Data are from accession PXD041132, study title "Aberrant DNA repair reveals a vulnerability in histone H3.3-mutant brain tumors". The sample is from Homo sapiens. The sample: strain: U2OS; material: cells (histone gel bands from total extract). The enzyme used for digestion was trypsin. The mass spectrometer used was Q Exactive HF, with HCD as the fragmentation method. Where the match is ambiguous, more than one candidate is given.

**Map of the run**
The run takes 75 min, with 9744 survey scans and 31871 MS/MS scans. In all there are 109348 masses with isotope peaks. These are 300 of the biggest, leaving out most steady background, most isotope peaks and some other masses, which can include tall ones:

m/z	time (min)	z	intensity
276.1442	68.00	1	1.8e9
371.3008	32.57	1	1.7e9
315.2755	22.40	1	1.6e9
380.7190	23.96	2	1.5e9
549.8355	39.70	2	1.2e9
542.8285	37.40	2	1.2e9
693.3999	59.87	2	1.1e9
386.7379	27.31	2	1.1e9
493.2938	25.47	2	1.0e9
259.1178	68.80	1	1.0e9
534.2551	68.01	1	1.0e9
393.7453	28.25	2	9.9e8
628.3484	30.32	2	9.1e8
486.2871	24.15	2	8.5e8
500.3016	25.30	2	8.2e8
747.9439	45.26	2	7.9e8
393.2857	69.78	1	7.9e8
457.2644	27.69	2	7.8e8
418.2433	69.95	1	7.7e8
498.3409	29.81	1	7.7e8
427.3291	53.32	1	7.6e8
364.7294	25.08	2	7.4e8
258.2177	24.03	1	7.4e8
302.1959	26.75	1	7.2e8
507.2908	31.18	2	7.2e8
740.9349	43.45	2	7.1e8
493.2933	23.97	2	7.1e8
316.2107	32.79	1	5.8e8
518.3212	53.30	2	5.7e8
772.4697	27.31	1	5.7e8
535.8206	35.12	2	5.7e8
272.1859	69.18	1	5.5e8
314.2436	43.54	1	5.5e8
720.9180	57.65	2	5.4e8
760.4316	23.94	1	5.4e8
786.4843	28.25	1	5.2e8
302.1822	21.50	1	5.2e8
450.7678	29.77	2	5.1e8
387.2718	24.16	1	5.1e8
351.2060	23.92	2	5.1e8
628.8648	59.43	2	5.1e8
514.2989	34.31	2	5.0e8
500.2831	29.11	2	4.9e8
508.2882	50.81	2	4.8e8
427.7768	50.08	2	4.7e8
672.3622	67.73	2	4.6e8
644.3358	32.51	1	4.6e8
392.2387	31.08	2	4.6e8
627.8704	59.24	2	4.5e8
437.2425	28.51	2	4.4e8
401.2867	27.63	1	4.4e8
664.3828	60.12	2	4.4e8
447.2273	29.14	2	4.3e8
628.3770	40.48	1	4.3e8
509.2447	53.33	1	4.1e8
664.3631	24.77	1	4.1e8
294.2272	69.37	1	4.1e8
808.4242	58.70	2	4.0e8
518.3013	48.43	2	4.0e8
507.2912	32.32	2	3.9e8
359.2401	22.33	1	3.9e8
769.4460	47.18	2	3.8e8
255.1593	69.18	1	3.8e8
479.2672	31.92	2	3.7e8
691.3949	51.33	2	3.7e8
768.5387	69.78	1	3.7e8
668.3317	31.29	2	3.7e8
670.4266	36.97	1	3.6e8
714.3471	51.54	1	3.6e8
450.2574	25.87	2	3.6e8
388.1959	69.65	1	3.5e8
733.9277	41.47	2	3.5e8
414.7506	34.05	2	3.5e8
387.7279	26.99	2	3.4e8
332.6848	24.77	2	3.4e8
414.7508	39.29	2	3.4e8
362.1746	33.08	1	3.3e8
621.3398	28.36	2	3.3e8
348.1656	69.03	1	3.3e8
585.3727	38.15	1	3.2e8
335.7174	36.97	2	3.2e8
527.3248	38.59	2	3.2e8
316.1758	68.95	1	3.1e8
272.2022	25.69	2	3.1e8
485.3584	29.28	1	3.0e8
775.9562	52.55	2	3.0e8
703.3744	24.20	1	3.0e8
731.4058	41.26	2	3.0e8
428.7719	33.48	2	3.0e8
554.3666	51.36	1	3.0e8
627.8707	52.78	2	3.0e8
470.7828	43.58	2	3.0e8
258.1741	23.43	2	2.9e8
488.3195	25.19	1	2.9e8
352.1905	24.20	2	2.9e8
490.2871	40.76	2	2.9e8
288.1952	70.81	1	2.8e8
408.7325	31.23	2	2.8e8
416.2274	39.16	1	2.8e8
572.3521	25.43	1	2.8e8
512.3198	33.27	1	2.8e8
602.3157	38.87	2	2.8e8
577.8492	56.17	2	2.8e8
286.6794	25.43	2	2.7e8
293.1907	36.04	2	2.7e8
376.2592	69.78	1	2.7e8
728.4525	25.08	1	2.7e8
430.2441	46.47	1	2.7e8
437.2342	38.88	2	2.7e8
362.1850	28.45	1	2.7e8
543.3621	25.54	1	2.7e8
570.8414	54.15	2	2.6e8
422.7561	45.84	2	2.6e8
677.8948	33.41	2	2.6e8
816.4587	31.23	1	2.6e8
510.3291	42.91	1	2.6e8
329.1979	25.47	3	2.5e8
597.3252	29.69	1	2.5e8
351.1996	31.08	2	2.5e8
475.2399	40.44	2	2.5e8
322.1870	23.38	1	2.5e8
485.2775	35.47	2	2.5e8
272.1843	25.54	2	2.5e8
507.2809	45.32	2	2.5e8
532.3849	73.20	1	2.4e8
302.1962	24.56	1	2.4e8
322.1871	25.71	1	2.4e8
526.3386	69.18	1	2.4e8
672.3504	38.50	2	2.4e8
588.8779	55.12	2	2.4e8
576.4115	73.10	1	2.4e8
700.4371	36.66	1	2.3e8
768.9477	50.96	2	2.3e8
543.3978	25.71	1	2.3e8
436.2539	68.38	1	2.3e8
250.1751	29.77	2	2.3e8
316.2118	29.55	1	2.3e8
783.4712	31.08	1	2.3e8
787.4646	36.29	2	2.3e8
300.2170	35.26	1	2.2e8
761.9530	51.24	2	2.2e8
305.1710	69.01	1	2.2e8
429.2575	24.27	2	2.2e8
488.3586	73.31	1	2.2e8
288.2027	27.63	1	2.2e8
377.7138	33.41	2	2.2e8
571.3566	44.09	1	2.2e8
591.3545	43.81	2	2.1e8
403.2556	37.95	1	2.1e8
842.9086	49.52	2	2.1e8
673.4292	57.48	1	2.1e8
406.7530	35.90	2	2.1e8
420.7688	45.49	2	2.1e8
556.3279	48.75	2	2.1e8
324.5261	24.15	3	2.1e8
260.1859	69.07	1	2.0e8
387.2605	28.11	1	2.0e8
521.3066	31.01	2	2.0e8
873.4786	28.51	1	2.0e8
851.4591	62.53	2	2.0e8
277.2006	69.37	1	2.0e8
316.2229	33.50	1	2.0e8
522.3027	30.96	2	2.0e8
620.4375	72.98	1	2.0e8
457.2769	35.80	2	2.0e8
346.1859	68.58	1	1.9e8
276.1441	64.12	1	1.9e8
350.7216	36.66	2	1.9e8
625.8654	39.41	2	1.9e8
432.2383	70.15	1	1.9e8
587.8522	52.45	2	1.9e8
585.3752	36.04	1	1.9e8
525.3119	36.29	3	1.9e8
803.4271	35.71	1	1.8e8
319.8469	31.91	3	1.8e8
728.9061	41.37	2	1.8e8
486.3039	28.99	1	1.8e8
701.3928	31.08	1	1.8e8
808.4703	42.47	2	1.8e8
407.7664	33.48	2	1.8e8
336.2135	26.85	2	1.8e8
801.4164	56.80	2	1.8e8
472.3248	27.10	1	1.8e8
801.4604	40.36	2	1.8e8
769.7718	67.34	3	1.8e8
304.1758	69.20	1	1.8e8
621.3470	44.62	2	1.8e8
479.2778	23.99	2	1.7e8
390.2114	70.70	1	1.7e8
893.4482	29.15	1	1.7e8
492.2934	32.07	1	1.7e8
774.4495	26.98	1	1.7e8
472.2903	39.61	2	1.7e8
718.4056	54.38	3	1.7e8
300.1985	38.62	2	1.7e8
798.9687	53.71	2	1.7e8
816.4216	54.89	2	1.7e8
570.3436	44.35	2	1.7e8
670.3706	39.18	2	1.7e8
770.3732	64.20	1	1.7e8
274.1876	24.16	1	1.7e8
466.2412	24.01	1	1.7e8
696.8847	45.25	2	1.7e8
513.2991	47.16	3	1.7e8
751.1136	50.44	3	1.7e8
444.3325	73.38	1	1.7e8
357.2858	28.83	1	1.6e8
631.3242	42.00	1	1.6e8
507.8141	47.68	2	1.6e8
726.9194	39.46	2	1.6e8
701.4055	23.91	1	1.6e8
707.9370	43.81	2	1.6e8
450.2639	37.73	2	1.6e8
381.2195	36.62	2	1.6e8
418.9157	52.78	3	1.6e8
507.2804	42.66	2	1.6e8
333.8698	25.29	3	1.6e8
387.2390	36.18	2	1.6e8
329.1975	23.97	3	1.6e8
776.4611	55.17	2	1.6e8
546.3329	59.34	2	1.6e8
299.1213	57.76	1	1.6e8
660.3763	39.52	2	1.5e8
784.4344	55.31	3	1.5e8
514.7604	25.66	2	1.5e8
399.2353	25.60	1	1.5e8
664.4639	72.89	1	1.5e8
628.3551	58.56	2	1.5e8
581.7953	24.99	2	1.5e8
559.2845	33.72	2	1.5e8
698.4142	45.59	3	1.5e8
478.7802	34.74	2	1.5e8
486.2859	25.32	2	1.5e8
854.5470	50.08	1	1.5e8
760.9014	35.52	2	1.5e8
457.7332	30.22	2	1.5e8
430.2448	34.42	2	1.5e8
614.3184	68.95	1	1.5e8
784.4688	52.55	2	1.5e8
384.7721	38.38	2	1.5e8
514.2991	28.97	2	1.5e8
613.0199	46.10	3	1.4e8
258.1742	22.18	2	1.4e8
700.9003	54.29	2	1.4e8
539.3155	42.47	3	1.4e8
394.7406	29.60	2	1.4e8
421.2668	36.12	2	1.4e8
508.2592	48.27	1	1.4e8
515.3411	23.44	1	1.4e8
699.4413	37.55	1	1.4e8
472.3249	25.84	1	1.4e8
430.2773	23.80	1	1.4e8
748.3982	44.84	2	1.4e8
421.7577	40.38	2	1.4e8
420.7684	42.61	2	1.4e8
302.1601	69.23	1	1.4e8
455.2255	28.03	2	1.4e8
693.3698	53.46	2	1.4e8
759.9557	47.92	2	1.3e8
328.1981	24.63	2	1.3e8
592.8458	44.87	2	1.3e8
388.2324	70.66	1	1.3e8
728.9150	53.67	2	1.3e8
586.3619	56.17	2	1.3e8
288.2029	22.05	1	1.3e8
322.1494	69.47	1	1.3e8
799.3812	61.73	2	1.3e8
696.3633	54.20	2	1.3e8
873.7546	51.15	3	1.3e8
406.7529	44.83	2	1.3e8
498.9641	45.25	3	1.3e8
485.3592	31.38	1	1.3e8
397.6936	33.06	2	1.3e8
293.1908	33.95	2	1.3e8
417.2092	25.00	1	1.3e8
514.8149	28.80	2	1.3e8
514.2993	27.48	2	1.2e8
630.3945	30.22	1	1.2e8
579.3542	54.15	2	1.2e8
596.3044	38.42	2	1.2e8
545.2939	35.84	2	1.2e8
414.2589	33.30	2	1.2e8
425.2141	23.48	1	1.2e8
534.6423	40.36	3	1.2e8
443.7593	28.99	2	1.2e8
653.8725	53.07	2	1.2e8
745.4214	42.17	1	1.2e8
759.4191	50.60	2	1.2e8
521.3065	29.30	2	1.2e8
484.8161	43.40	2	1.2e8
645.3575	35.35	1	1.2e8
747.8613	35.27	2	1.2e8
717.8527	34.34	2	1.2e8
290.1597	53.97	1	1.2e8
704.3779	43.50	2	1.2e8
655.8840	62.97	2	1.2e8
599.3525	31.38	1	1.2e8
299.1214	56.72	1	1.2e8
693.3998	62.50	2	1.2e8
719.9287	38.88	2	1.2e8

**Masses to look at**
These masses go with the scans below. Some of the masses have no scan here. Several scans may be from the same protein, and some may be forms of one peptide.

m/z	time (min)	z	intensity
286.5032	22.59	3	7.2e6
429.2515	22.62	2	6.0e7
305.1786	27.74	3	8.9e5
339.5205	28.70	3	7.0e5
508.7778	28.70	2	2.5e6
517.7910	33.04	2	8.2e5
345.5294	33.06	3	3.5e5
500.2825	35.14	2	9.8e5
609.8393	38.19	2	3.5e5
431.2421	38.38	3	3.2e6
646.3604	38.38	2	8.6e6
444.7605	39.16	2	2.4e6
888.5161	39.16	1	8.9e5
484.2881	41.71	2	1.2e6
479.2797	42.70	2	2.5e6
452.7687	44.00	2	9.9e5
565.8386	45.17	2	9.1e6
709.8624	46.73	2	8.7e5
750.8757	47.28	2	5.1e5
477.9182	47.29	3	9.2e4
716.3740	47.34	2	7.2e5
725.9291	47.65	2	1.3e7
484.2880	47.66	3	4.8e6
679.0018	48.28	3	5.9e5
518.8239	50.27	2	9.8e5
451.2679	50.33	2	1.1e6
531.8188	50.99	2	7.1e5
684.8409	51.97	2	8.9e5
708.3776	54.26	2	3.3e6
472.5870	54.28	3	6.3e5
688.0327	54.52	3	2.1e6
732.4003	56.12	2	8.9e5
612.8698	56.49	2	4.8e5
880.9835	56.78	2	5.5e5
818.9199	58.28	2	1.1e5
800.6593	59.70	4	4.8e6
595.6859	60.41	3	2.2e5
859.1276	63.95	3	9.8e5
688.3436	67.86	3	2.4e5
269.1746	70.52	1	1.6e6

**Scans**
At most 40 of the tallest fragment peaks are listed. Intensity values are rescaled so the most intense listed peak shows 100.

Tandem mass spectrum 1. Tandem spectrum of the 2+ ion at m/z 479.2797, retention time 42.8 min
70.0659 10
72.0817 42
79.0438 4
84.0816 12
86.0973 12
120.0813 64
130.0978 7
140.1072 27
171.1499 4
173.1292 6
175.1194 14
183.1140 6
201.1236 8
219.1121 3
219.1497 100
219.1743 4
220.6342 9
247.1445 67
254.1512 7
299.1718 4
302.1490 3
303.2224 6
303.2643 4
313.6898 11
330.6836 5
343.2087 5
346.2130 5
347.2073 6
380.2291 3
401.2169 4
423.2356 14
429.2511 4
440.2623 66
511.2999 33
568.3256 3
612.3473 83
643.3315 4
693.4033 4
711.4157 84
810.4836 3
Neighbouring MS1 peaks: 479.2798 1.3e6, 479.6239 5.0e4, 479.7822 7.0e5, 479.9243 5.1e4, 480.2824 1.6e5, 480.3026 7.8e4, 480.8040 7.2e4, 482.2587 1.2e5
Potential peptides:
* FVVTAPPAR: high, 99%
From: CGG triplet repeat-binding protein 1 (CGGBP1, Q9UFW8)
Marked peaks:
immonium P	70.07
immonium V	72.08
immonium F	120.08
int(VT-CO)	173.13
y1	175.12
int(VT-H2O)	183.11
int(VT)	201.12
a2	219.15
y4^2	220.63
b2	247.14
y3	343.21
b3	346.21
y7-H2O^2	347.21
y4-NH3	423.24
b4-H2O	429.25
y4	440.26
y5	511.30
y6	612.35
y7-H2O	693.40
y7	711.42
y8	810.48

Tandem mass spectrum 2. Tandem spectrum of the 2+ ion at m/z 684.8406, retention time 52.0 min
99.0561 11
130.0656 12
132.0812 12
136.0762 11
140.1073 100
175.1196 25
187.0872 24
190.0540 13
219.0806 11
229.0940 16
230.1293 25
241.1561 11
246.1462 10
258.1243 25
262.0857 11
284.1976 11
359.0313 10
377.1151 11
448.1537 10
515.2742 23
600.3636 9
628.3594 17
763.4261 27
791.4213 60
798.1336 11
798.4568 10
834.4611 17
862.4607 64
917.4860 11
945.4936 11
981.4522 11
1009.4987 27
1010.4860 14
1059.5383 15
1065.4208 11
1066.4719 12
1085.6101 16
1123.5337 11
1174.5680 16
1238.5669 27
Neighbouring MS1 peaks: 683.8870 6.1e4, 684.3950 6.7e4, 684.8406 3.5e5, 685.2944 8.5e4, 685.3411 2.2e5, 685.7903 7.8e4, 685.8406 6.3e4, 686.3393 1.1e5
Potential peptides:
* AWTRLYAM(+15.99)NNI: high, 99%
From: Ubiquitin-conjugating enzyme E2 N (UBE2N, P61088)
Marked peaks:
immonium Y	136.08
a2	230.13
y2	246.15
b2	258.12
b4	515.27
a5	600.36
b5	628.36
a6	763.43
b6	791.42
a7	834.46
b7	862.46
b8-CH4SO	945.49
b8	1009.50
b9-CH4SO	1059.54
b9	1123.53

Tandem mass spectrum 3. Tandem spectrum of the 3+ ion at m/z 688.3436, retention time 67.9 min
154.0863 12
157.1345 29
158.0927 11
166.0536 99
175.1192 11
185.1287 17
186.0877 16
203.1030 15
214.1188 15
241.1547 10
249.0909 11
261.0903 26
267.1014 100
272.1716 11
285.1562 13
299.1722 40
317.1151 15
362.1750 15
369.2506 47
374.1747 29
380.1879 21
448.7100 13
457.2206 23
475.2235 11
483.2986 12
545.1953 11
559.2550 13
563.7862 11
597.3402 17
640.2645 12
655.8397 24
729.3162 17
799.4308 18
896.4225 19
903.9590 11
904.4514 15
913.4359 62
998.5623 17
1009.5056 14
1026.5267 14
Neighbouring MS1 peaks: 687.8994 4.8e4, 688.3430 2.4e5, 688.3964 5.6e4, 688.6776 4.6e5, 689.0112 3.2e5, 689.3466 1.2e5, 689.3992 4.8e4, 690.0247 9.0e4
Potential peptides:
* ALK(+56.03)NNSNDIVNAIMELTM(+15.99): fairly high, 85%
From: Nascent polypeptide-associated complex subunit alpha (NACA, Q13765)
Marked peaks:
a2	157.13
int(NA-CO)	158.09
y1	166.05
b2	185.13
int(NA)	186.09
y2-CH4SO	203.10
int(VN)	214.12
y2-H2O	249.09
int(ME)	261.09
y2	267.10
int(VNA)	285.16
b5^2	299.17
y3-H2O	362.18
b3	369.25
int(IME)	374.17
y3	380.19
b8-NH3^2	448.71
b8^2	457.22
int(MELT)	475.22
b4	483.30
b5	597.34
y5	640.26
b12^2	655.84
b8-NH3	896.42
b8	913.44
b9-NH3	1009.51
b9	1026.53

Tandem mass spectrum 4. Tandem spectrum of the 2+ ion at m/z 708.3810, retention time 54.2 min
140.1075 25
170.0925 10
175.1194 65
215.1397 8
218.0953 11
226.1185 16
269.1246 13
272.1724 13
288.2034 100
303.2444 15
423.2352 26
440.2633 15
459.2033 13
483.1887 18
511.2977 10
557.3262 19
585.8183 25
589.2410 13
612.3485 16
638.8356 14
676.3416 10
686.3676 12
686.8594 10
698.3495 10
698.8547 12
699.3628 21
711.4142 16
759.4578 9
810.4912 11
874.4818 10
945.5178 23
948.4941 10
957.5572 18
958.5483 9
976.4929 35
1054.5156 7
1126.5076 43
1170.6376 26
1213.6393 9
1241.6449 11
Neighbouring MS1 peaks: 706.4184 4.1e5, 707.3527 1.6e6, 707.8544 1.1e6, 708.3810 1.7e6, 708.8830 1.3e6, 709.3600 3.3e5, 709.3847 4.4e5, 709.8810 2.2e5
Against scan 1, this peptide measures about 458.20 Da heavier. Recurring here: that scan's y1, y4, y5, y6, y7 and y8.
Potential peptides:
* (+42.01)-MERFVVTAPPAR: fairly high, 90%
From: CGG triplet repeat-binding protein 1 (CGGBP1, Q9UFW8)
Marked peaks:
y1	175.12
y4-NH3	423.24
y4	440.26
b3	459.20
y5	511.30
y10^2	557.33
b4-NH3	589.24
y6	612.35
parent-H2O^2	699.36
y7	711.41
y8	810.49
a8	948.49
y9	957.56
b8	976.49
a11	1213.64
b11	1241.64
Likely also present: NMPQADAMVLVAR, charge 2, m/z 708.36; its peaks: y7 759.46, y8 874.48, y9 945.52, y11 1170.64

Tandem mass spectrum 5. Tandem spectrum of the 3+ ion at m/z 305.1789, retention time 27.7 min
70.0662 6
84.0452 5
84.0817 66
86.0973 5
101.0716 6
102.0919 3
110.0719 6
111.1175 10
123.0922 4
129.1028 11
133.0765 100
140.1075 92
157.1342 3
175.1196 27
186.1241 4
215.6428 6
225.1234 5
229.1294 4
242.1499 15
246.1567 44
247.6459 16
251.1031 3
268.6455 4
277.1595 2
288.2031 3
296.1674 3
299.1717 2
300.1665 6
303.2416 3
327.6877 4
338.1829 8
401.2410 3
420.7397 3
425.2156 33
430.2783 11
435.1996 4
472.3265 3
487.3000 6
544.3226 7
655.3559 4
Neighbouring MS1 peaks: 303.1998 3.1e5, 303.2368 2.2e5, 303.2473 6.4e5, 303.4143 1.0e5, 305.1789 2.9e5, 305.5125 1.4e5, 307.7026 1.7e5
Potential peptides:
* GK(+56.03)QGGK(+56.03)AR: fairly high, 90%
From: Histone H2A type 1-B/E (H2AC4, P04908) (or a close relative)
Marked peaks:
immonium Q-NH3	84.05
immonium Q	101.07
y1	175.12
y3^2	215.64
b2-NH3	225.12
y2-NH3	229.13
b2	242.15
y2	246.16
int(GGK(+56.03))	299.17
y3	430.28
y4	487.30
y5	544.32
y6-NH3	655.36

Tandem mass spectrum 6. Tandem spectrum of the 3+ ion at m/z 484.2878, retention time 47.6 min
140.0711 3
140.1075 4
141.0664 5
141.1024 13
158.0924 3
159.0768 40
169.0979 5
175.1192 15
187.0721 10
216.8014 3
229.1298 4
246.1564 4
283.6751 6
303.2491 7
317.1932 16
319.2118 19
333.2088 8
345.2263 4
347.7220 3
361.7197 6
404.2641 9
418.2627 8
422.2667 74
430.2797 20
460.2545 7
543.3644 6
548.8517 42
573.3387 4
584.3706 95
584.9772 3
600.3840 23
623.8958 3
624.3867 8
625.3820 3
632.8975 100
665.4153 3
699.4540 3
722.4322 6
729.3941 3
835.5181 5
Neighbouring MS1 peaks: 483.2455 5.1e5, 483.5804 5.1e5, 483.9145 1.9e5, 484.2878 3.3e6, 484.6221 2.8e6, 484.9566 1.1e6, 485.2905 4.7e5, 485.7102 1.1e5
Potential peptides:
* DAPAGRK(+56.03)VGLIAAR: fairly high, 90%
From: Large ribosomal subunit protein uL2 (RPL8, P62917)
Marked peaks:
int(AP-CO)	141.10
y1-NH3	158.09
a2	159.08
int(AP)	169.10
y1	175.12
b2	187.07
y2-NH3	229.13
y2	246.16
y3	317.19
y12^3	422.27
y4	430.28
y5	543.36
y10^2	548.85
y11^2	584.37
y6	600.38
y12-NH3^2	624.39
y12^2	632.90
int(PAGRK(+56.03)V)	665.42
y7	699.45

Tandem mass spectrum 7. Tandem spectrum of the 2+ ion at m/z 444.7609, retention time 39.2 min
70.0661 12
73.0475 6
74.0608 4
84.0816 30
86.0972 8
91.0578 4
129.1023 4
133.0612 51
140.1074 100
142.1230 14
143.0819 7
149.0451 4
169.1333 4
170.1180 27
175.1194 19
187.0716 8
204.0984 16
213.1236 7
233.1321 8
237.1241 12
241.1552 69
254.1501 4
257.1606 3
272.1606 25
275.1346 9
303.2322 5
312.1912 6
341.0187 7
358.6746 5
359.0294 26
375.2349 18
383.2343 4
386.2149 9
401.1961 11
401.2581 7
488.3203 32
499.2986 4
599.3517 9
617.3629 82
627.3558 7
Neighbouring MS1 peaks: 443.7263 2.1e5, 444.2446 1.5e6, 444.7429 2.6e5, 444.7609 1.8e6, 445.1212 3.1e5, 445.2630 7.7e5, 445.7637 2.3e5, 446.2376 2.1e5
Potential peptides:
* SK(+56.03)EITVR: fairly high, 90%
From: Probable ATP-dependent RNA helicase DDX5 (DDX5, P17844)
Marked peaks:
immonium T	74.06
immonium L/I	86.10
y1	175.12
b2-H2O	254.15
y2-NH3	257.16
b2	272.16
y3	375.23
y4	488.32
y5-H2O	599.35
y5	617.36

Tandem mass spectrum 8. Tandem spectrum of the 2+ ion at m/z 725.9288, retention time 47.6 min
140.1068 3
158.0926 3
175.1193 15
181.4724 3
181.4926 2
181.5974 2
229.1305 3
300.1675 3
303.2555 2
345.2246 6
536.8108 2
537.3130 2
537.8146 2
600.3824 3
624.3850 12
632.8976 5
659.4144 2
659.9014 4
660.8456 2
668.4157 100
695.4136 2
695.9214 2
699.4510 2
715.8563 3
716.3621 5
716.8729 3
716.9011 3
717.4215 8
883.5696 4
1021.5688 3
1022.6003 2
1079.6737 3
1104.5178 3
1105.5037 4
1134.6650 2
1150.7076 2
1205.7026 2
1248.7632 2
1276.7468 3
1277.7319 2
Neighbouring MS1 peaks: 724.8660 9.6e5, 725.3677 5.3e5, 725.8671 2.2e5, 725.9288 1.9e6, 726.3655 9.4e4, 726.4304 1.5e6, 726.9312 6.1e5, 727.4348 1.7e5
The same neutral mass as scan 6, in a different charge state and at about the same time. Recurring here: scan 6's y1, y6, y7 and y12^2.
Potential peptides:
* DAPAGRK(+56.03)VGLIAAR: fairly high, 90%
From: Large ribosomal subunit protein uL2 (RPL8, P62917)
Marked peaks:
y1-NH3	158.09
y1	175.12
y2-NH3	229.13
y3-NH3	300.17
y6	600.38
y12-NH3^2	624.39
y12^2	632.90
y13-NH3^2	659.90
y13^2	668.42
y7	699.45
parent-NH3^2	717.42
y8	883.57
y10-NH3	1079.67
b11	1134.67
y11-NH3	1150.71
b12	1205.70
b13	1276.75

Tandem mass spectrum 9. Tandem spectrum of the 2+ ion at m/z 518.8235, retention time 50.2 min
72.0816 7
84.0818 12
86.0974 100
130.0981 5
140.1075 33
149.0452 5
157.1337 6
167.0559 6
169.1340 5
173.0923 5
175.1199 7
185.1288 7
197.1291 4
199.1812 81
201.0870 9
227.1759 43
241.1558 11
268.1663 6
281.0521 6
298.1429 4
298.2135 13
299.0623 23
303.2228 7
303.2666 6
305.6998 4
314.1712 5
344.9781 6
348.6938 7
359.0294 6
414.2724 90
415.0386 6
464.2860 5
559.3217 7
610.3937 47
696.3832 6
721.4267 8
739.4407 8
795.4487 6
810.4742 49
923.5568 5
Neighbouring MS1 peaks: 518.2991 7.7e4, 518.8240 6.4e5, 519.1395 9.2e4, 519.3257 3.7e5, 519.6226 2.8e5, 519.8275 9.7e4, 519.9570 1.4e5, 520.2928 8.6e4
Potential peptides:
* LLAEPVPGIK: high, 98%
From: Ubiquitin-conjugating enzyme E2 N (UBE2N, P61088) (or a close relative)
Marked peaks:
immonium V	72.08
immonium K-NH3	84.08
immonium L/I	86.10
int(LA-CO)	157.13
int(PV-CO)	169.13
int(AE-CO)	173.09
int(LA)	185.13
int(PV)	197.13
a2	199.18
int(AE)	201.09
b2	227.18
int(PGI)	268.17
int(AEP)	298.14
b3	298.21
y6^2	305.70
int(LAE)	314.17
y4	414.27
int(PVPGI)	464.29
y6	610.39
y7-H2O	721.43
y7	739.44
y8	810.47
y9	923.56

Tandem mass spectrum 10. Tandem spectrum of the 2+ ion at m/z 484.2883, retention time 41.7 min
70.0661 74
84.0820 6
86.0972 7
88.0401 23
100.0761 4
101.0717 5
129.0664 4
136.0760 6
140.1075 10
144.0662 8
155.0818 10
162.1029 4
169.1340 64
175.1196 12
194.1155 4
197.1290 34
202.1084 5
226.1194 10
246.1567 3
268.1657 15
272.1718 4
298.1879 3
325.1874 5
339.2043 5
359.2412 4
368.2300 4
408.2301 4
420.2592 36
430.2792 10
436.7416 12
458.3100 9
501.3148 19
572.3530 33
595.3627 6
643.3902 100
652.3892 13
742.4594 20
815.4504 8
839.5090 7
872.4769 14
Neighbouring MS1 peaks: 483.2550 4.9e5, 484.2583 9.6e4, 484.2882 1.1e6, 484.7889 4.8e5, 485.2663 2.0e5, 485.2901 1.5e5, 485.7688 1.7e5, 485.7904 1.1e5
Potential peptides:
* GAPVAAAALAR: high, 99%
From: EP300-interacting inhibitor of differentiation 2 (EID2, Q8N6I1)
Marked peaks:
immonium P	70.07
immonium L/I	86.10
a2	101.07
b2	129.07
int(PV-CO)	169.13
y1	175.12
int(PV)	197.13
b3	226.12
y2	246.16
int(APV)	268.17
b4	325.19
int(APVA)	339.20
y3	359.24
y9^2	420.26
y4	430.28
y5	501.31
y6	572.35
y7	643.39
y8	742.46
y9	839.51

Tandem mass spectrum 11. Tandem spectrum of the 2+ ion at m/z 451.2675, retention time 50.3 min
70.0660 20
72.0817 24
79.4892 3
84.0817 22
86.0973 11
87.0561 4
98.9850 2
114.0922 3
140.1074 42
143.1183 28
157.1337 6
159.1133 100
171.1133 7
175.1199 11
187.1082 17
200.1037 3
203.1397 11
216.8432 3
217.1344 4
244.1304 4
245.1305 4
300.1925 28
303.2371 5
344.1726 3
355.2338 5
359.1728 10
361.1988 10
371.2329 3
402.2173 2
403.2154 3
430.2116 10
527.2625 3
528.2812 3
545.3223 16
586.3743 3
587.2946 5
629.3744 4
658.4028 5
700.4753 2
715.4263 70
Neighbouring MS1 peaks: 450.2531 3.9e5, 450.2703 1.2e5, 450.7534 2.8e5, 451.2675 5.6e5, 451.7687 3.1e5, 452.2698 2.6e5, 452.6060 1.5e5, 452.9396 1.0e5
Potential peptides:
* SVGLK(+56.03)WR: fairly high, 90%
From: Tumor necrosis factor receptor type 1-associated DEATH domain protein (TRADD, Q15628)
Marked peaks:
immonium V	72.08
immonium L/I	86.10
int(GL-CO)	143.12
a2	159.11
int(GL)	171.11
y1	175.12
b2	187.11
b3	244.13
y2-NH3	344.17
int(GLK(+56.03))	355.23
y2	361.20
y3	545.32
y4	658.40
y5	715.43

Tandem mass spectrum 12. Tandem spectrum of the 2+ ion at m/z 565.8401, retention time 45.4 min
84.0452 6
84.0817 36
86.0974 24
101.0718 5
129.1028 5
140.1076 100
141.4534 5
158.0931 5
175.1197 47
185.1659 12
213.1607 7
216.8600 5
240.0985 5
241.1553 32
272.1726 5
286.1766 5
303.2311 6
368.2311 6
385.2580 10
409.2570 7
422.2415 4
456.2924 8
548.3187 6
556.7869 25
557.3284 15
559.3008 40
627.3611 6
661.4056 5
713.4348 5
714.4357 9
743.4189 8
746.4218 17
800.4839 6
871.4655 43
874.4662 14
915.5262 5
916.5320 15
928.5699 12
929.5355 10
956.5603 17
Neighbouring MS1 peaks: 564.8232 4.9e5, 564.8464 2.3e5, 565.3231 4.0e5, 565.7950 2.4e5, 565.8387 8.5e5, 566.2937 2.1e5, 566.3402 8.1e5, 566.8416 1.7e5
Potential peptides:
* K(+56.03)ERLYPLR: medium, 75%
* (+56.03)-KERLYPLR: very low, 10%
From: Large ribosomal subunit protein uL29 (RPL35, P42766)
Marked peaks under the best match:
immonium E-H2O	84.05
immonium L/I	86.10
y1-NH3	158.09
y1	175.12
a2	286.18
y3-NH3	368.23
y3	385.26
y6^2	409.26
b6^2	422.24
y4	548.32
parent-NH3^2	557.33
y5	661.41
b5	746.42
y6-NH3	800.48
a7	928.57
b7	956.56

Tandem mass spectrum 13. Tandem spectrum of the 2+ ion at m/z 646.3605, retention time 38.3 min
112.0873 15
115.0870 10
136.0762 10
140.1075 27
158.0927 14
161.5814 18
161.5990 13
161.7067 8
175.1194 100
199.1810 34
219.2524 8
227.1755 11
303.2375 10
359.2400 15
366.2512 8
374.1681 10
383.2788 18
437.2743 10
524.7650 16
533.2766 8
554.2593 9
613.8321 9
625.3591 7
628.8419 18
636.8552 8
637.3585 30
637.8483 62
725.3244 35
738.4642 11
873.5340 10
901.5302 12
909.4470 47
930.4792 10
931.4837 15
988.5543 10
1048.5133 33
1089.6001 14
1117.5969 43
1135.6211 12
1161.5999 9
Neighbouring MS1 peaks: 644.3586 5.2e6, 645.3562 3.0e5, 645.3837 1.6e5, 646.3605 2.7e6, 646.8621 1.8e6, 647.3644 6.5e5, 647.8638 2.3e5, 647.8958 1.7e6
Potential peptides:
* LLRK(+56.03)GNYSER: fairly high, 90%
From: Histone H2A type 1-B/E (H2AC4, P04908) (or a close relative)
Marked peaks:
immonium R-NH3	112.09
immonium Y	136.08
y1-NH3	158.09
y1	175.12
a2	199.18
b2	227.18
b3-NH3	366.25
y3-NH3	374.17
b3	383.28
y8-NH3^2	524.77
y8^2	533.28
y4	554.26
parent-H2O^2	637.36
parent-NH3^2	637.85
y6	725.32
b6	738.46
a7	873.53
b7	901.53
y7	909.45
b8	988.55
y8-NH3	1048.51
b9	1117.60
y9-NH3	1161.60

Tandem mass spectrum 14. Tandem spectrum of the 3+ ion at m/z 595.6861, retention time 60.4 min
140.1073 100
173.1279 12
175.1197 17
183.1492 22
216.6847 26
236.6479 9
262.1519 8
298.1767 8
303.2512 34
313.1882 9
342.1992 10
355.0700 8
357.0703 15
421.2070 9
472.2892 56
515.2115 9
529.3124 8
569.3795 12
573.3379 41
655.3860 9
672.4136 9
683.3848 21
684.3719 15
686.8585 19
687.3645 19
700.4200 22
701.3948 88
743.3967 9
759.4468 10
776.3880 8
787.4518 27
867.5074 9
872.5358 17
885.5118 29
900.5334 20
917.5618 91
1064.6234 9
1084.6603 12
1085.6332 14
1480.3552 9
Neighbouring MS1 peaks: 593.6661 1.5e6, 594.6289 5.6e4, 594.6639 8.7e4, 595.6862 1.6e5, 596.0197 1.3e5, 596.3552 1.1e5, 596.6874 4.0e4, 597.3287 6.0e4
Potential peptides:
* LRSVLMSLK(+56.03)QTPLSR: fairly high, 90%
From: Clathrin light chain B (CLTB, P09497)
Marked peaks:
y1	175.12
y4^2	236.65
y2	262.15
int(PLS)	298.18
int(K(+56.03)Q)	313.19
b6-NH3^2	342.20
y4	472.29
b5	569.38
y5	573.34
y6-NH3	684.37
b6	700.42
y6	701.39
b7	787.45
y7-H2O	867.51
a8	872.54
y7	885.51
b8	900.53
b9	1084.66
y9	1085.63

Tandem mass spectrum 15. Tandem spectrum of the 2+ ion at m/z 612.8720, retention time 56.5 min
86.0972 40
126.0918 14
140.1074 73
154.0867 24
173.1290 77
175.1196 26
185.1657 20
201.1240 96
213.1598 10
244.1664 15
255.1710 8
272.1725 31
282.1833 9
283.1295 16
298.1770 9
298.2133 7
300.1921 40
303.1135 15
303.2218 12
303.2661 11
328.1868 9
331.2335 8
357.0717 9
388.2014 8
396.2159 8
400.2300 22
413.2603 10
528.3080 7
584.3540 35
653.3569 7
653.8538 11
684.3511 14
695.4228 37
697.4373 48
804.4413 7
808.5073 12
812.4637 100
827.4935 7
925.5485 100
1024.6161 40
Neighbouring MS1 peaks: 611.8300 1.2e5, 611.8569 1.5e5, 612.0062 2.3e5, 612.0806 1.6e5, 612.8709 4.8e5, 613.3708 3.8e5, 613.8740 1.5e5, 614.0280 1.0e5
Potential peptides:
* SLVLDLK(+56.03)QPR: fairly high, 90%
From: Alpha-methylacyl-CoA racemase (AMACR, Q9UHK6)
Marked peaks:
immonium L/I	86.10
a2	173.13
y1	175.12
int(LV-CO)	185.17
b2	201.12
int(LV)	213.16
y2	272.17
b3-H2O	282.18
int(LK(+56.03))	298.21
b3	300.19
int(VLD)	328.19
y3	400.23
b7^2	413.26
b5	528.31
y4	584.35
y5	697.44
y6	812.46
y7	925.55
y8	1024.62

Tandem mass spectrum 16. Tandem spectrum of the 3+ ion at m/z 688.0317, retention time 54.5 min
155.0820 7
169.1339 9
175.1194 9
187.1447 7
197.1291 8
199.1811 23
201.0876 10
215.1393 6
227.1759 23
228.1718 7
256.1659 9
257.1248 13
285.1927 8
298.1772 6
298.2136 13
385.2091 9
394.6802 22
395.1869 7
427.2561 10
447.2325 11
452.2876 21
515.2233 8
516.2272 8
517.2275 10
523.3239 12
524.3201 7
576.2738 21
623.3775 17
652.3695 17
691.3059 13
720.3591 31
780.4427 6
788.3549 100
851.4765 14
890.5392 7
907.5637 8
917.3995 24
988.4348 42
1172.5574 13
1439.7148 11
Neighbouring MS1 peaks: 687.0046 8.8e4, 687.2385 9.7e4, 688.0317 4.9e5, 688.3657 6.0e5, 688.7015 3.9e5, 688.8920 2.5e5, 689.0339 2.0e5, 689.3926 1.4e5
Compared with scan 9, this peptide measures about 1025.44 Da heavier. The peaks in common include scan 9's b2 and b3. Shifted by that mass: that scan's y4 to 1439.71 (y13 here).
Potential peptides:
* LLAEPVPGIK(+56.03)AEPDESNAR: fairly high, 90%
From: Ubiquitin-conjugating enzyme E2 N (UBE2N, P61088) (or a close relative)
Marked peaks:
int(PG)	155.08
int(PV-CO)	169.13
y1	175.12
int(PV)	197.13
a2	199.18
int(AE)	201.09
b2	227.18
int(K(+56.03)A-CO)	228.17
int(K(+56.03)A)	256.17
b3	298.21
int(K(+56.03)AE)	385.21
y7^2	394.68
b4	427.26
y4	447.23
int(PGIK(+56.03))	452.29
int(PGIK(+56.03)A)	523.32
y5	576.27
b6	623.38
int(PGIK(+56.03)AE)	652.37
y6	691.31
y13^2	720.36
y7	788.35
b9	890.54
y8	917.40
y9	988.43
y10	1172.56
y13	1439.71

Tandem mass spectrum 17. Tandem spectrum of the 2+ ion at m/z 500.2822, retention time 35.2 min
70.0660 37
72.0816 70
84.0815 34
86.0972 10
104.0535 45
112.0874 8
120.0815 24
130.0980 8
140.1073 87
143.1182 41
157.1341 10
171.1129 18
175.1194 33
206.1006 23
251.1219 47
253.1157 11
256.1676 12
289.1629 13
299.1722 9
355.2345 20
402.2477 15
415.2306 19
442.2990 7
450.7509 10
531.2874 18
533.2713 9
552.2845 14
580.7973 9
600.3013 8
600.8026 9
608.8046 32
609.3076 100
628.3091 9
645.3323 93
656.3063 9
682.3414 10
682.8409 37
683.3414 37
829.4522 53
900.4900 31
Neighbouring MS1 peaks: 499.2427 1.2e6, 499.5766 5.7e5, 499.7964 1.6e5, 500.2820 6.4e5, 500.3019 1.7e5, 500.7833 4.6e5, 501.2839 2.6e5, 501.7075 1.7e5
Potential peptides:
* VAK(+56.03)NELNR: fairly high, 90%
From: Ribosome biogenesis regulatory protein homolog (RRS1, Q15050)
Marked peaks:
immonium V	72.08
immonium L/I	86.10
immonium R-NH3	112.09
a2	143.12
b2	171.11
y1	175.12
int(AK(+56.03))	256.17
y2	289.16
int(K(+56.03)N)	299.17
b3	355.23
y3	402.25
y6^2	415.23
y7^2	450.75
y4	531.29
y5-NH3	628.31
y5	645.33
y6	829.45
y7	900.49

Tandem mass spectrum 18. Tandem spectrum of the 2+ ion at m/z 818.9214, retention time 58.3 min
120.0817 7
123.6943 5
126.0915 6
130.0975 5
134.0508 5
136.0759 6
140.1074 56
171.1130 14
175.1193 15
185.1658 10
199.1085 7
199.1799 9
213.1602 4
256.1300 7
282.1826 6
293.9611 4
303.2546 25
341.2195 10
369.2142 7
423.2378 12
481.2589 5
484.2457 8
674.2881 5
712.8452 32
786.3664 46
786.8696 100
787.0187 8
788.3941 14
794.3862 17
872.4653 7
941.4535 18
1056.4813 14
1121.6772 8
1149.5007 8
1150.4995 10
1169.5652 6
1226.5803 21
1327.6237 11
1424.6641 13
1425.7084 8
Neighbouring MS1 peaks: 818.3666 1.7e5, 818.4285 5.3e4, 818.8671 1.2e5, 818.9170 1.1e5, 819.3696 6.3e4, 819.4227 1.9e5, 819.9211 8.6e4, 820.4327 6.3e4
Potential peptides:
* LVPTGLDFGQEGFTR: high, 99%
From: 28S rRNA (cytosine(4447)-C(5))-methyltransferase (NOP2, P46087)
Marked peaks:
immonium F	120.08
y1	175.12
a2	185.17
b2	213.16
int(PTG)	256.13
int(PTGL)	369.21
y3	423.24
y13^2	712.85
y7	794.39
y8	941.45
y9	1056.48
y10	1169.57
y11	1226.58
y12	1327.62
y13	1424.66

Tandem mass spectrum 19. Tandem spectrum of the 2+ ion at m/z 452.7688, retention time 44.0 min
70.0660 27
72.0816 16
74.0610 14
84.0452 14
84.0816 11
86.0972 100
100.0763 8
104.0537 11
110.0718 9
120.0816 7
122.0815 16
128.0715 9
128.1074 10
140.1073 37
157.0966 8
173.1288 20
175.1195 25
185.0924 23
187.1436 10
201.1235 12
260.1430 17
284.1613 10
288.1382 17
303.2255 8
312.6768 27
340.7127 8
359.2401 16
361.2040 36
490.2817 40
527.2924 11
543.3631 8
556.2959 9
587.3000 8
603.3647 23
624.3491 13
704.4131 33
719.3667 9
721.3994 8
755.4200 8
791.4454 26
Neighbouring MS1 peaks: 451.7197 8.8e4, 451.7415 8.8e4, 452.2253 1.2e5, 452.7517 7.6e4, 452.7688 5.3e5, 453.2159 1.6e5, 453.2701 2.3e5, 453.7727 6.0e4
Potential peptides:
* LSTLMK(+56.03)R: fairly high, 90%
From: Pseudouridylate synthase TRUB1 (TRUB1, Q8WWH5)
Marked peaks:
immonium T	74.06
immonium L/I	86.10
immonium M	104.05
a2	173.13
y1	175.12
b2	201.12
b3-H2O	284.16
y2	359.24
y3	490.28
y4	603.36
y5	704.41
y6	791.45

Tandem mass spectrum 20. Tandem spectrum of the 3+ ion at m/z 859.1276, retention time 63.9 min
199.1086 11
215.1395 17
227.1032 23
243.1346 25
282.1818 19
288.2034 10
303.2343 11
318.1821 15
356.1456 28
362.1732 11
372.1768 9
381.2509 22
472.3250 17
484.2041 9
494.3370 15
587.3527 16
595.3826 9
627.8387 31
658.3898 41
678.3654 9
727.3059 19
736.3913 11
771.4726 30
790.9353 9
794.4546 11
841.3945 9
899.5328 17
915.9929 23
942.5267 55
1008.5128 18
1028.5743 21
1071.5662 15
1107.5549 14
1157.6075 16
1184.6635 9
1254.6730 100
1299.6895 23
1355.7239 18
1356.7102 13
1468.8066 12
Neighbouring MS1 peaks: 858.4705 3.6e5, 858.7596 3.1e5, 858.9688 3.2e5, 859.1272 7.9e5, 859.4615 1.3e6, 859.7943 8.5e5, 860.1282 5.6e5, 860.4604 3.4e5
Potential peptides:
* LEEPEEPK(+56.03)VLTPEEQLADK(+56.03)LR: fairly high, 90%
From: Eukaryotic translation initiation factor 3 subunit J (EIF3J, O75822)
Marked peaks:
int(TP)	199.11
a2	215.14
int(EP)	227.10
b2	243.13
int(PK(+56.03))	282.18
y2	288.20
int(EEP)	356.15
b3	372.18
int(PK(+56.03)V)	381.25
y3	472.33
int(PEEQ)	484.20
int(PK(+56.03)VL)	494.34
y4	587.35
int(PK(+56.03)VLT)	595.38
y10^2	627.84
y5	658.39
y11^2	678.37
int(PEEPK(+56.03)V)	736.39
y6	771.47
y7	899.53
y8	1028.57
b9	1107.55
y9	1157.61
y10	1254.67
y11	1355.72
y12	1468.81

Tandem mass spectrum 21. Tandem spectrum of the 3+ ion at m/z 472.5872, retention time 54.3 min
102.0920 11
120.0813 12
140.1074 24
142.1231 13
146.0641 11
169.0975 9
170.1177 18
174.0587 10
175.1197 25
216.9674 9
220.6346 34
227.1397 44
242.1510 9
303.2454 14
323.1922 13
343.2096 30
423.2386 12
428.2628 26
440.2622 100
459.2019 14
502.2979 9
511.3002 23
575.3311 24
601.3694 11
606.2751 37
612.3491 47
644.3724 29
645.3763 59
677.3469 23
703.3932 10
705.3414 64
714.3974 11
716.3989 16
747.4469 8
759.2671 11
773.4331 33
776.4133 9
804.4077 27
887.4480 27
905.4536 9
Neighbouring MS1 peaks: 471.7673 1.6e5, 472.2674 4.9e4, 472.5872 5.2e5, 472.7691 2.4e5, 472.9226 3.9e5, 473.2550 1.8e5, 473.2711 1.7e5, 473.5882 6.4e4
The same neutral mass as scan 4, in a different charge state and at about the same time. Recurring here: scan 4's b3, y1, y4, y5 and y6.
Potential peptides:
* (+42.01)-MERFVVTAPPAR: high, 99%
From: CGG triplet repeat-binding protein 1 (CGGBP1, Q9UFW8)
Marked peaks:
immonium F	120.08
a1	146.06
int(AP)	169.10
b1	174.06
y1	175.12
y4^2	220.63
y3	343.21
y4-NH3	423.24
y4	440.26
b3	459.20
y5	511.30
b4	606.28
y6	612.35
a5	677.35
b5	705.34
a6	776.41
b6	804.41
b7-H2O	887.45
b7	905.45

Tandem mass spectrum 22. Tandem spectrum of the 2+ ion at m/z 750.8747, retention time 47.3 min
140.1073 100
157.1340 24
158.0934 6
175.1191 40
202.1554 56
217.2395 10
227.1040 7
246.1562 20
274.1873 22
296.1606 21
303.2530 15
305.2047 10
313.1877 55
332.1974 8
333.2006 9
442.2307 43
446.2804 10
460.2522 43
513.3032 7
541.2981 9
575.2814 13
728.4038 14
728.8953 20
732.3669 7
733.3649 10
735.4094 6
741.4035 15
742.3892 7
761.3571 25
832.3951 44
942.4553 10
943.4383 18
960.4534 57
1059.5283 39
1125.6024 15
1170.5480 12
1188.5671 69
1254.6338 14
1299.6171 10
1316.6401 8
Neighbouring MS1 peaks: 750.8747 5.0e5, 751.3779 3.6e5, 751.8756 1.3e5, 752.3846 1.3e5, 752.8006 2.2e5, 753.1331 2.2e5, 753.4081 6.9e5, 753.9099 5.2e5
Potential peptides:
* K(+56.03)QEVQAWDGEVR: fairly high, 90%
From: Ubiquitin carboxyl-terminal hydrolase 5 (USP5, P45974)
Marked peaks:
a1	157.13
y1-NH3	158.09
y1	175.12
y2	274.19
b2-NH3	296.16
b2	313.19
b3	442.23
y4	460.25
a4	513.30
b4	541.30
y5	575.28
y6	761.36
y7	832.40
y8-NH3	943.44
y8	960.45
y9	1059.53
y10-H2O	1170.55
y10	1188.57

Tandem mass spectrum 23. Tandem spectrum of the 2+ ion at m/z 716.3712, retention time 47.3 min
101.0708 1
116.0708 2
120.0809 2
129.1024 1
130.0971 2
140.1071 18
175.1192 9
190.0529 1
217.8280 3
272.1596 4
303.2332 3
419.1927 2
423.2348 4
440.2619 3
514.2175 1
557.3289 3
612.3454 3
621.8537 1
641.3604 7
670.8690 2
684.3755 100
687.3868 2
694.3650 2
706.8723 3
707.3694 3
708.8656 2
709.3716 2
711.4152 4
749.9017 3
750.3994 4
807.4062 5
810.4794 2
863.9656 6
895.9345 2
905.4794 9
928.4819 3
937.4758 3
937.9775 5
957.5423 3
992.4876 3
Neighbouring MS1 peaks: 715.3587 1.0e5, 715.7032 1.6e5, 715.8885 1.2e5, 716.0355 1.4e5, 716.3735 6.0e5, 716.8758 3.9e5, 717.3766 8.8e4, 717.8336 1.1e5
Relative to scan 4, the neutral mass is about 15.98 Da heavier. Recurring here: scan 4's y1, y4, y6, y7, y8, y9 and y10^2. Shifted by that mass: scan 4's b8 to 992.49.
Potential peptides:
* (+42.01)-M(+15.99)ERFVVTAPPAR: high, 99%
From: CGG triplet repeat-binding protein 1 (CGGBP1, Q9UFW8)
Marked peaks:
immonium F	120.08
y1	175.12
b1	190.05
y4-NH3	423.23
y4	440.26
y10^2	557.33
y6	612.35
y11^2	621.85
parent-CH4SO^2	684.38
parent-H2O^2	707.37
y7	711.42
y8	810.48
b8-CH4SO	928.48
y9	957.54
b8	992.49

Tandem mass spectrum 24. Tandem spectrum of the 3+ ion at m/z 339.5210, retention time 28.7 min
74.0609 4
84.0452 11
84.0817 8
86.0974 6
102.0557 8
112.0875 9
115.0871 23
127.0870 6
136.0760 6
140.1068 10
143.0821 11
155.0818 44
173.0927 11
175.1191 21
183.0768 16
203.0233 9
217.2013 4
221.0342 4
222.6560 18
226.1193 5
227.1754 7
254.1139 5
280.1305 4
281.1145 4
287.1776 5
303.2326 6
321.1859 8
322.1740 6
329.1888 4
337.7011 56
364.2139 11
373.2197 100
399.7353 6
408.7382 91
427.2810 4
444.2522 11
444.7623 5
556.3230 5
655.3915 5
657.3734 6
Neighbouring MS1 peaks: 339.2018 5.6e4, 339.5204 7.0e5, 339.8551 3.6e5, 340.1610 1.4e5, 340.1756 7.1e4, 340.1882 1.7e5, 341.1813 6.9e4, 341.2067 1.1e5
Potential peptides:
* EAAATEIRR: high, 99%
From: C-terminal-binding protein 2 (CTBP2, P56545)
Marked peaks:
immonium T	74.06
immonium E-H2O	84.05
immonium L/I	86.10
a1	102.06
immonium R-NH3	112.09
int(AA-CO)	115.09
int(AA)	143.08
a2	173.09
y1	175.12
b2-H2O	183.08
y3^2	222.66
b3-H2O	254.11
y4^2	287.18
y5-NH3^2	329.19
y5^2	337.70
y6-H2O^2	364.21
y6^2	373.22
y7-H2O^2	399.74
y7^2	408.74
y3-NH3	427.28
y8^2	444.25
y4-NH3	556.32
y5-NH3	657.37

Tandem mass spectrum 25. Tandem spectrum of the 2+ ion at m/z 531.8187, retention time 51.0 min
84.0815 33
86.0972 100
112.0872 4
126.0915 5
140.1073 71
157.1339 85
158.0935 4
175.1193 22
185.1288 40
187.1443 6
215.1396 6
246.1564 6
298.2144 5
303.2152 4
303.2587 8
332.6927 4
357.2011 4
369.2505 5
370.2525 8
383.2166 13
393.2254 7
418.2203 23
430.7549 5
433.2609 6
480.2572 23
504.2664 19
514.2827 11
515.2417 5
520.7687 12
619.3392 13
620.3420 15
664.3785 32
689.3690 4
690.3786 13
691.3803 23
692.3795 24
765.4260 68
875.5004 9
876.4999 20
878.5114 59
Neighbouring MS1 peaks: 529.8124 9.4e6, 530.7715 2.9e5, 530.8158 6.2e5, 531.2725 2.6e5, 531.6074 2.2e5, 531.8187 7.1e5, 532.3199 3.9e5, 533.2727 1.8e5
Potential peptides:
* AIITK(+56.03)SFAR: fairly high, 90%
From: Aconitate hydratase, mitochondrial (ACO2, Q99798)
Marked peaks:
immonium L/I	86.10
immonium R-NH3	112.09
a2	157.13
y1-NH3	158.09
y1	175.12
b2	185.13
int(IT-CO)	187.14
int(IT)	215.14
y2	246.16
b3	298.21
y5^2	332.69
y6^2	383.22
y3	393.23
y7-H2O^2	430.75
y4	480.26
y5	664.38
y6	765.43
y7	878.51

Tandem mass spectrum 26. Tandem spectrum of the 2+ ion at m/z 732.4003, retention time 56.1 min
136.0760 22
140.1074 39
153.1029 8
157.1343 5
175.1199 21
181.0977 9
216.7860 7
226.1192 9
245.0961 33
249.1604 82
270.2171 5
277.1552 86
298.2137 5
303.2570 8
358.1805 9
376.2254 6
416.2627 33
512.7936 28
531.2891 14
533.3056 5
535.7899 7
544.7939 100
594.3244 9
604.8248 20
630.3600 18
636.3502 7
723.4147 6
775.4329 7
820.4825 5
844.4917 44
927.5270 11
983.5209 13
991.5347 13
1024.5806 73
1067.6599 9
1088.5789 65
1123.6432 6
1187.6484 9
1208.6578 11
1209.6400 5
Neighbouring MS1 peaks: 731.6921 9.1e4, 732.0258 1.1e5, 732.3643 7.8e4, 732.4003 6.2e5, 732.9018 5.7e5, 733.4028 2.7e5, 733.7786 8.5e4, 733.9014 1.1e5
Potential peptides:
* YIVPM(+15.99)LTVDGK(+56.03)R: fairly high, 90%
From: Aldo-keto reductase family 1 member A1 (AKR1A1, P14550)
Marked peaks:
immonium Y	136.08
y1	175.12
int(PM(+15.99))	245.10
a2	249.16
b2	277.16
int(PM(+15.99)L)	358.18
b3	376.23
y3	416.26
y9-CH4SO^2	512.79
y4	531.29
y9-H2O^2	535.79
y9^2	544.79
y10^2	594.32
y5	630.36
y7	844.49
y8-CH4SO	927.53
y8	991.53
y9-CH4SO	1024.58
y9	1088.58
y10-CH4SO	1123.64
y10	1187.65

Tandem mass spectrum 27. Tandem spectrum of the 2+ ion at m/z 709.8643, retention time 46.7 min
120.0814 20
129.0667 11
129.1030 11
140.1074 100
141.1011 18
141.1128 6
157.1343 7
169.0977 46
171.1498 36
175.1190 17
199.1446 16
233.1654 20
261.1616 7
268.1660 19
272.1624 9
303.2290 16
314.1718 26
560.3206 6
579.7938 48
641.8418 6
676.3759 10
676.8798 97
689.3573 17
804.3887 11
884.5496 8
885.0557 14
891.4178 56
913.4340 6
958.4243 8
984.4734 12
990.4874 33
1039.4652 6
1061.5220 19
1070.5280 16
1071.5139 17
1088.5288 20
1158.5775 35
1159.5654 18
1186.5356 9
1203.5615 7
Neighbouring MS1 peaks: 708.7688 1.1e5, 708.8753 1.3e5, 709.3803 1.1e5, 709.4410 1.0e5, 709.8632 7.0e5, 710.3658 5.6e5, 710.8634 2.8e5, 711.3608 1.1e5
Potential peptides:
* FLPAVSDENSK(+56.03)R: fairly high, 90%
From: 28S rRNA (cytosine(4447)-C(5))-methyltransferase (NOP2, P46087)
Marked peaks:
immonium F	120.08
y1	175.12
a2	233.17
b2	261.16
int(PAV)	268.17
y4	560.32
y10^2	579.79
y5	689.36
y6	804.39
y7	891.42
y8	990.49
y9	1061.52
y10	1158.58

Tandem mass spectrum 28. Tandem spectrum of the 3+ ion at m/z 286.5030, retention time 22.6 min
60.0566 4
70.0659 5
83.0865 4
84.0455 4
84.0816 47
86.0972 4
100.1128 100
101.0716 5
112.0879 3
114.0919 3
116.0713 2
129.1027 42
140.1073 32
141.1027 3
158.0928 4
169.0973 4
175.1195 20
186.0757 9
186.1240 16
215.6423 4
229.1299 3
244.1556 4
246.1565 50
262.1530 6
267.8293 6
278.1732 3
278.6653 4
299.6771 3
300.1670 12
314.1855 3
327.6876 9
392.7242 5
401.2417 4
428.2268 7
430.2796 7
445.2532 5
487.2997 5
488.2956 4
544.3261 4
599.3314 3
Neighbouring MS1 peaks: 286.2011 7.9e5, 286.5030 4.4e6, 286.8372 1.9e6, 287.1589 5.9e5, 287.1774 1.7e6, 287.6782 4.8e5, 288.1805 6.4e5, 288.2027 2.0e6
Compared with scan 5, this peptide measures about 56.03 Da lighter. The peaks in common include that scan's y1, y2, y3, y3^2, y4 and y5. Moved by the same mass: scan 5's b2 to 186.12.
Potential peptides:
* GKQGGK(+56.03)AR: fairly high, 90%
From: Histone H2A type 1-B/E (H2AC4, P04908) (or a close relative)
Marked peaks:
immonium Q-NH3	84.05
immonium K-NH3	84.08
immonium Q	101.07
immonium R-NH3	112.09
y1-NH3	158.09
b2-NH3	169.10
y1	175.12
b2	186.12
y3^2	215.64
y2-NH3	229.13
y4^2	244.16
y2	246.16
b3	314.19
b5	428.23
y3	430.28
y4	487.30
y5	544.33

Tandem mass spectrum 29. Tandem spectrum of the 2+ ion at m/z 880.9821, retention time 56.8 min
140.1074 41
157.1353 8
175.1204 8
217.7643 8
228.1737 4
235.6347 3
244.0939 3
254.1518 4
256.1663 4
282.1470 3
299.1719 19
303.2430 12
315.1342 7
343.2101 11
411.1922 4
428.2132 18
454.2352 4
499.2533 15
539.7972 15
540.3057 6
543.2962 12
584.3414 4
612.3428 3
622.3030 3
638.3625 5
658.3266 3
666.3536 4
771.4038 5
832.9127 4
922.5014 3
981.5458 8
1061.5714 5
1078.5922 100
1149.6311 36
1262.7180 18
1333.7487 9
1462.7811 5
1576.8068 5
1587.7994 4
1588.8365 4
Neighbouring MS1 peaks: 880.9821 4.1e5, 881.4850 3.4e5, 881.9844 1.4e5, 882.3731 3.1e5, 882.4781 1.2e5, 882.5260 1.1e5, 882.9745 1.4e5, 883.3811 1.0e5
Potential peptides:
* K(+56.03)NEALAPPLLDAEPAR: fairly high, 90%
From: Alpha-1,6-mannosyl-glycoprotein 2-beta-N-acetylglucosaminyltransferase (MGAT2, Q10469)
Marked peaks:
a1	157.14
y1	175.12
int(NE)	244.09
int(ALA)	256.17
b2-NH3	282.15
b2	299.17
y3	343.21
b3-NH3	411.19
b3	428.21
y4-H2O	454.24
b4	499.25
y10^2	539.80
y5	543.30
a5	584.34
b5	612.34
y6	658.33
b6-NH3	666.35
y7	771.40
y9	981.55
y10-NH3	1061.57
y10	1078.59
y11	1149.63
y12	1262.72
y13	1333.75
y14	1462.78
y15	1576.81

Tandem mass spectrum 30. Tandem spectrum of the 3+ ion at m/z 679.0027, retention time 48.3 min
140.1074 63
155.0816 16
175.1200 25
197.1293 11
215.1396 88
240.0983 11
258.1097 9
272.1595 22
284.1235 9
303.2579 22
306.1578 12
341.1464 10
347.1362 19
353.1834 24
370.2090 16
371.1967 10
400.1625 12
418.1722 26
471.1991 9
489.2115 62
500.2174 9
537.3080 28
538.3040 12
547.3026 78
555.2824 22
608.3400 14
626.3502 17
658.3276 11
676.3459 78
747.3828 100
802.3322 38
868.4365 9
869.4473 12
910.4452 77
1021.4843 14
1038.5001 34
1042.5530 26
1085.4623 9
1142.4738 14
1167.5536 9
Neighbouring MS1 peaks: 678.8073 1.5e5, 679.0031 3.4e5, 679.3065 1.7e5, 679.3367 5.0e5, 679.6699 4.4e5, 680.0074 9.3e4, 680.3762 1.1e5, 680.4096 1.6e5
Potential peptides:
* ELQK(+56.03)ANQEQYAEGK(+56.03)MR: fairly high, 90%
From: Mortality factor 4-like protein 1 (MORF4L1, Q9UBU8)
Marked peaks:
y1	175.12
a2	215.14
int(QE-H2O)	240.10
int(QE)	258.11
y2	306.16
b3-H2O	353.18
int(K(+56.03)AN)	370.21
b3	371.20
b4-H2O	537.31
y4	547.30
b5-H2O	608.34
b5	626.35
y5-H2O	658.33
y5	676.35
y6	747.38
b7	868.44
y7	910.45
y8-NH3	1021.48
y8	1038.50
y9	1167.55

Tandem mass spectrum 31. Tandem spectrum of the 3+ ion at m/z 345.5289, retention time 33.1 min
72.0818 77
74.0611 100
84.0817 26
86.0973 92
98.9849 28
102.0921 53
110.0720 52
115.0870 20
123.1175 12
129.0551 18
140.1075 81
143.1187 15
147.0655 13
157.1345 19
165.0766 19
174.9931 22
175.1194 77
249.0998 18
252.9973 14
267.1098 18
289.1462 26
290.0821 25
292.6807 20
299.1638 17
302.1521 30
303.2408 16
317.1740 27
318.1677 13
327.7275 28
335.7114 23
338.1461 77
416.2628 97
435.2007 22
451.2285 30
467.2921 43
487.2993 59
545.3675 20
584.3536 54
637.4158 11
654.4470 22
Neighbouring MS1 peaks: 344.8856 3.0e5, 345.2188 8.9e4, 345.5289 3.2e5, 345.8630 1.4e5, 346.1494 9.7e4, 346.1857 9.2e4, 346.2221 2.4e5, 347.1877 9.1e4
Potential peptides:
* AEHIPAGK(+56.03)R: fairly high, 90%
From: PDZ and LIM domain protein 5 (PDLIM5, Q96HC4)
Marked peaks:
immonium L/I	86.10
immonium H	110.07
y1	175.12
y5^2	292.68
b3	338.15
y3	416.26
b4	451.23
y4	487.30
y5	584.35

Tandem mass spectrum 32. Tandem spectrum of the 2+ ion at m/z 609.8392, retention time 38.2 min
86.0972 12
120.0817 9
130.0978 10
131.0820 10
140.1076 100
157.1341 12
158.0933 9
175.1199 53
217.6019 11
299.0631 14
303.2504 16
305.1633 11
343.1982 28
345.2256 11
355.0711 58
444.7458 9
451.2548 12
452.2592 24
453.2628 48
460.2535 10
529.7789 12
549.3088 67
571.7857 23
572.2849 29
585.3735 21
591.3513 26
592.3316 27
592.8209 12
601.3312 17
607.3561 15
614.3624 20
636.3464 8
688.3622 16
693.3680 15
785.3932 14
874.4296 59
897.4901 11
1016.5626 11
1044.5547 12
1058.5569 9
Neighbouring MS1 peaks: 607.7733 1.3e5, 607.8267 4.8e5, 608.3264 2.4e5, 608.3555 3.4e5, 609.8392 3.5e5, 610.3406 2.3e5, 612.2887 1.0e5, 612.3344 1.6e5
Potential peptides:
* GQRK(+56.03)GAGSVFR: low, 40%
From: Large ribosomal subunit protein uL2 (RPL8, P62917), if the peptide is right
Marked peaks:
immonium F	120.08
a2	158.09
y1	175.12
y2-NH3	305.16
parent-NH3^2	601.33
y6	636.35
y7	693.37
b9	897.49
y9-NH3	1016.56
b10	1044.55

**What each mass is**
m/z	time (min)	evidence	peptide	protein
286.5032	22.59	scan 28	GKQGGK(+56.03)AR	H2AC4 (or a close relative)
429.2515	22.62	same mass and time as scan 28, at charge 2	GKQGGK(+56.03)AR	H2AC4 (or a close relative)
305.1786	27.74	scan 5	GK(+56.03)QGGK(+56.03)AR	H2AC4 (or a close relative)
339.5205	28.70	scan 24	EAAATEIRR	CTBP2
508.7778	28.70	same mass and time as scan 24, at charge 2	EAAATEIRR	CTBP2
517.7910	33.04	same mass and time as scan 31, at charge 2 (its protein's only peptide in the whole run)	AEHIPAGK(+56.03)R	PDLIM5 (rests on one peptide)
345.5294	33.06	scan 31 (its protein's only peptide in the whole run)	AEHIPAGK(+56.03)R	PDLIM5 (rests on one peptide)
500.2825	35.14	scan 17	VAK(+56.03)NELNR	RRS1
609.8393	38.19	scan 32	GQRK(+56.03)GAGSVFR (only a guess)	RPL8, if the peptide is right
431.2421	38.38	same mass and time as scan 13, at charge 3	LLRK(+56.03)GNYSER	H2AC4 (or a close relative)
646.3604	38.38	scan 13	LLRK(+56.03)GNYSER	H2AC4 (or a close relative)
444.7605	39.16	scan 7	SK(+56.03)EITVR	DDX5
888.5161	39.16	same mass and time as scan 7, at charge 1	SK(+56.03)EITVR	DDX5
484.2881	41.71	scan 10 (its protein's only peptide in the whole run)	GAPVAAAALAR	EID2 (rests on one peptide)
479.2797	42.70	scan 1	FVVTAPPAR	CGGBP1
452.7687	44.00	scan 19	LSTLMK(+56.03)R	TRUB1
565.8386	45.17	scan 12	K(+56.03)ERLYPLR (site uncertain)	RPL35
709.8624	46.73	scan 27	FLPAVSDENSK(+56.03)R	NOP2
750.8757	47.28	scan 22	K(+56.03)QEVQAWDGEVR	USP5
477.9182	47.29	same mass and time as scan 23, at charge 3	(+42.01)-M(+15.99)ERFVVTAPPAR	CGGBP1
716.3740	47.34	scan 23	(+42.01)-M(+15.99)ERFVVTAPPAR	CGGBP1
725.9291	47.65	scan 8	DAPAGRK(+56.03)VGLIAAR	RPL8
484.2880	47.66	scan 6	DAPAGRK(+56.03)VGLIAAR	RPL8
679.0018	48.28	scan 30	ELQK(+56.03)ANQEQYAEGK(+56.03)MR	MORF4L1
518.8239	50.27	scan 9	LLAEPVPGIK	UBE2N (or a close relative)
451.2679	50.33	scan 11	SVGLK(+56.03)WR	TRADD
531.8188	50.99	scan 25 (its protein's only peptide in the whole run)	AIITK(+56.03)SFAR	ACO2 (rests on one peptide)
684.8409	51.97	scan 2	AWTRLYAM(+15.99)NNI	UBE2N
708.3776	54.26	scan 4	(+42.01)-MERFVVTAPPAR	CGGBP1
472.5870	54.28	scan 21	(+42.01)-MERFVVTAPPAR	CGGBP1
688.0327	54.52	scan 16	LLAEPVPGIK(+56.03)AEPDESNAR	UBE2N (or a close relative)
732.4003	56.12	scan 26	YIVPM(+15.99)LTVDGK(+56.03)R	AKR1A1
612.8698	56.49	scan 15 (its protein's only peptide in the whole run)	SLVLDLK(+56.03)QPR	AMACR (rests on one peptide)
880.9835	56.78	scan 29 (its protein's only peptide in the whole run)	K(+56.03)NEALAPPLLDAEPAR	MGAT2 (rests on one peptide)
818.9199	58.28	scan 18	LVPTGLDFGQEGFTR	NOP2
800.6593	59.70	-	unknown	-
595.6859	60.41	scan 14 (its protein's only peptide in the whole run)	LRSVLMSLK(+56.03)QTPLSR	CLTB (rests on one peptide)
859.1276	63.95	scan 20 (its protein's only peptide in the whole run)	LEEPEEPK(+56.03)VLTPEEQLADK(+56.03)LR	EIF3J (rests on one peptide)
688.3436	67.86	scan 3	ALK(+56.03)NNSNDIVNAIMELTM(+15.99)	NACA
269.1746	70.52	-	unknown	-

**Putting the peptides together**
- Scans 1, 4, 21 and 23: 2 peptides of CGG triplet repeat-binding protein 1 (CGGBP1, Q9UFW8). These scans cover residues 1-12 of its 167 residues.
- Scans 2, 9 and 16: 3 peptides of Ubiquitin-conjugating enzyme E2 N (UBE2N, P61088). These scans cover residues 15-33 and 142-152 of its 152 residues. 2 of the peptides could also come from a close relative.
- Scans 5, 13 and 28: 2 peptides of Histone H2A type 1-B/E (H2AC4, P04908). These scans cover residues 5-12 and 34-43 of its 130 residues. Each could also come from a close relative.
- Scans 18 and 27: 2 peptides of 28S rRNA (cytosine(4447)-C(5))-methyltransferase (NOP2, P46087). These scans cover residues 31-42 and 539-553 of its 812 residues.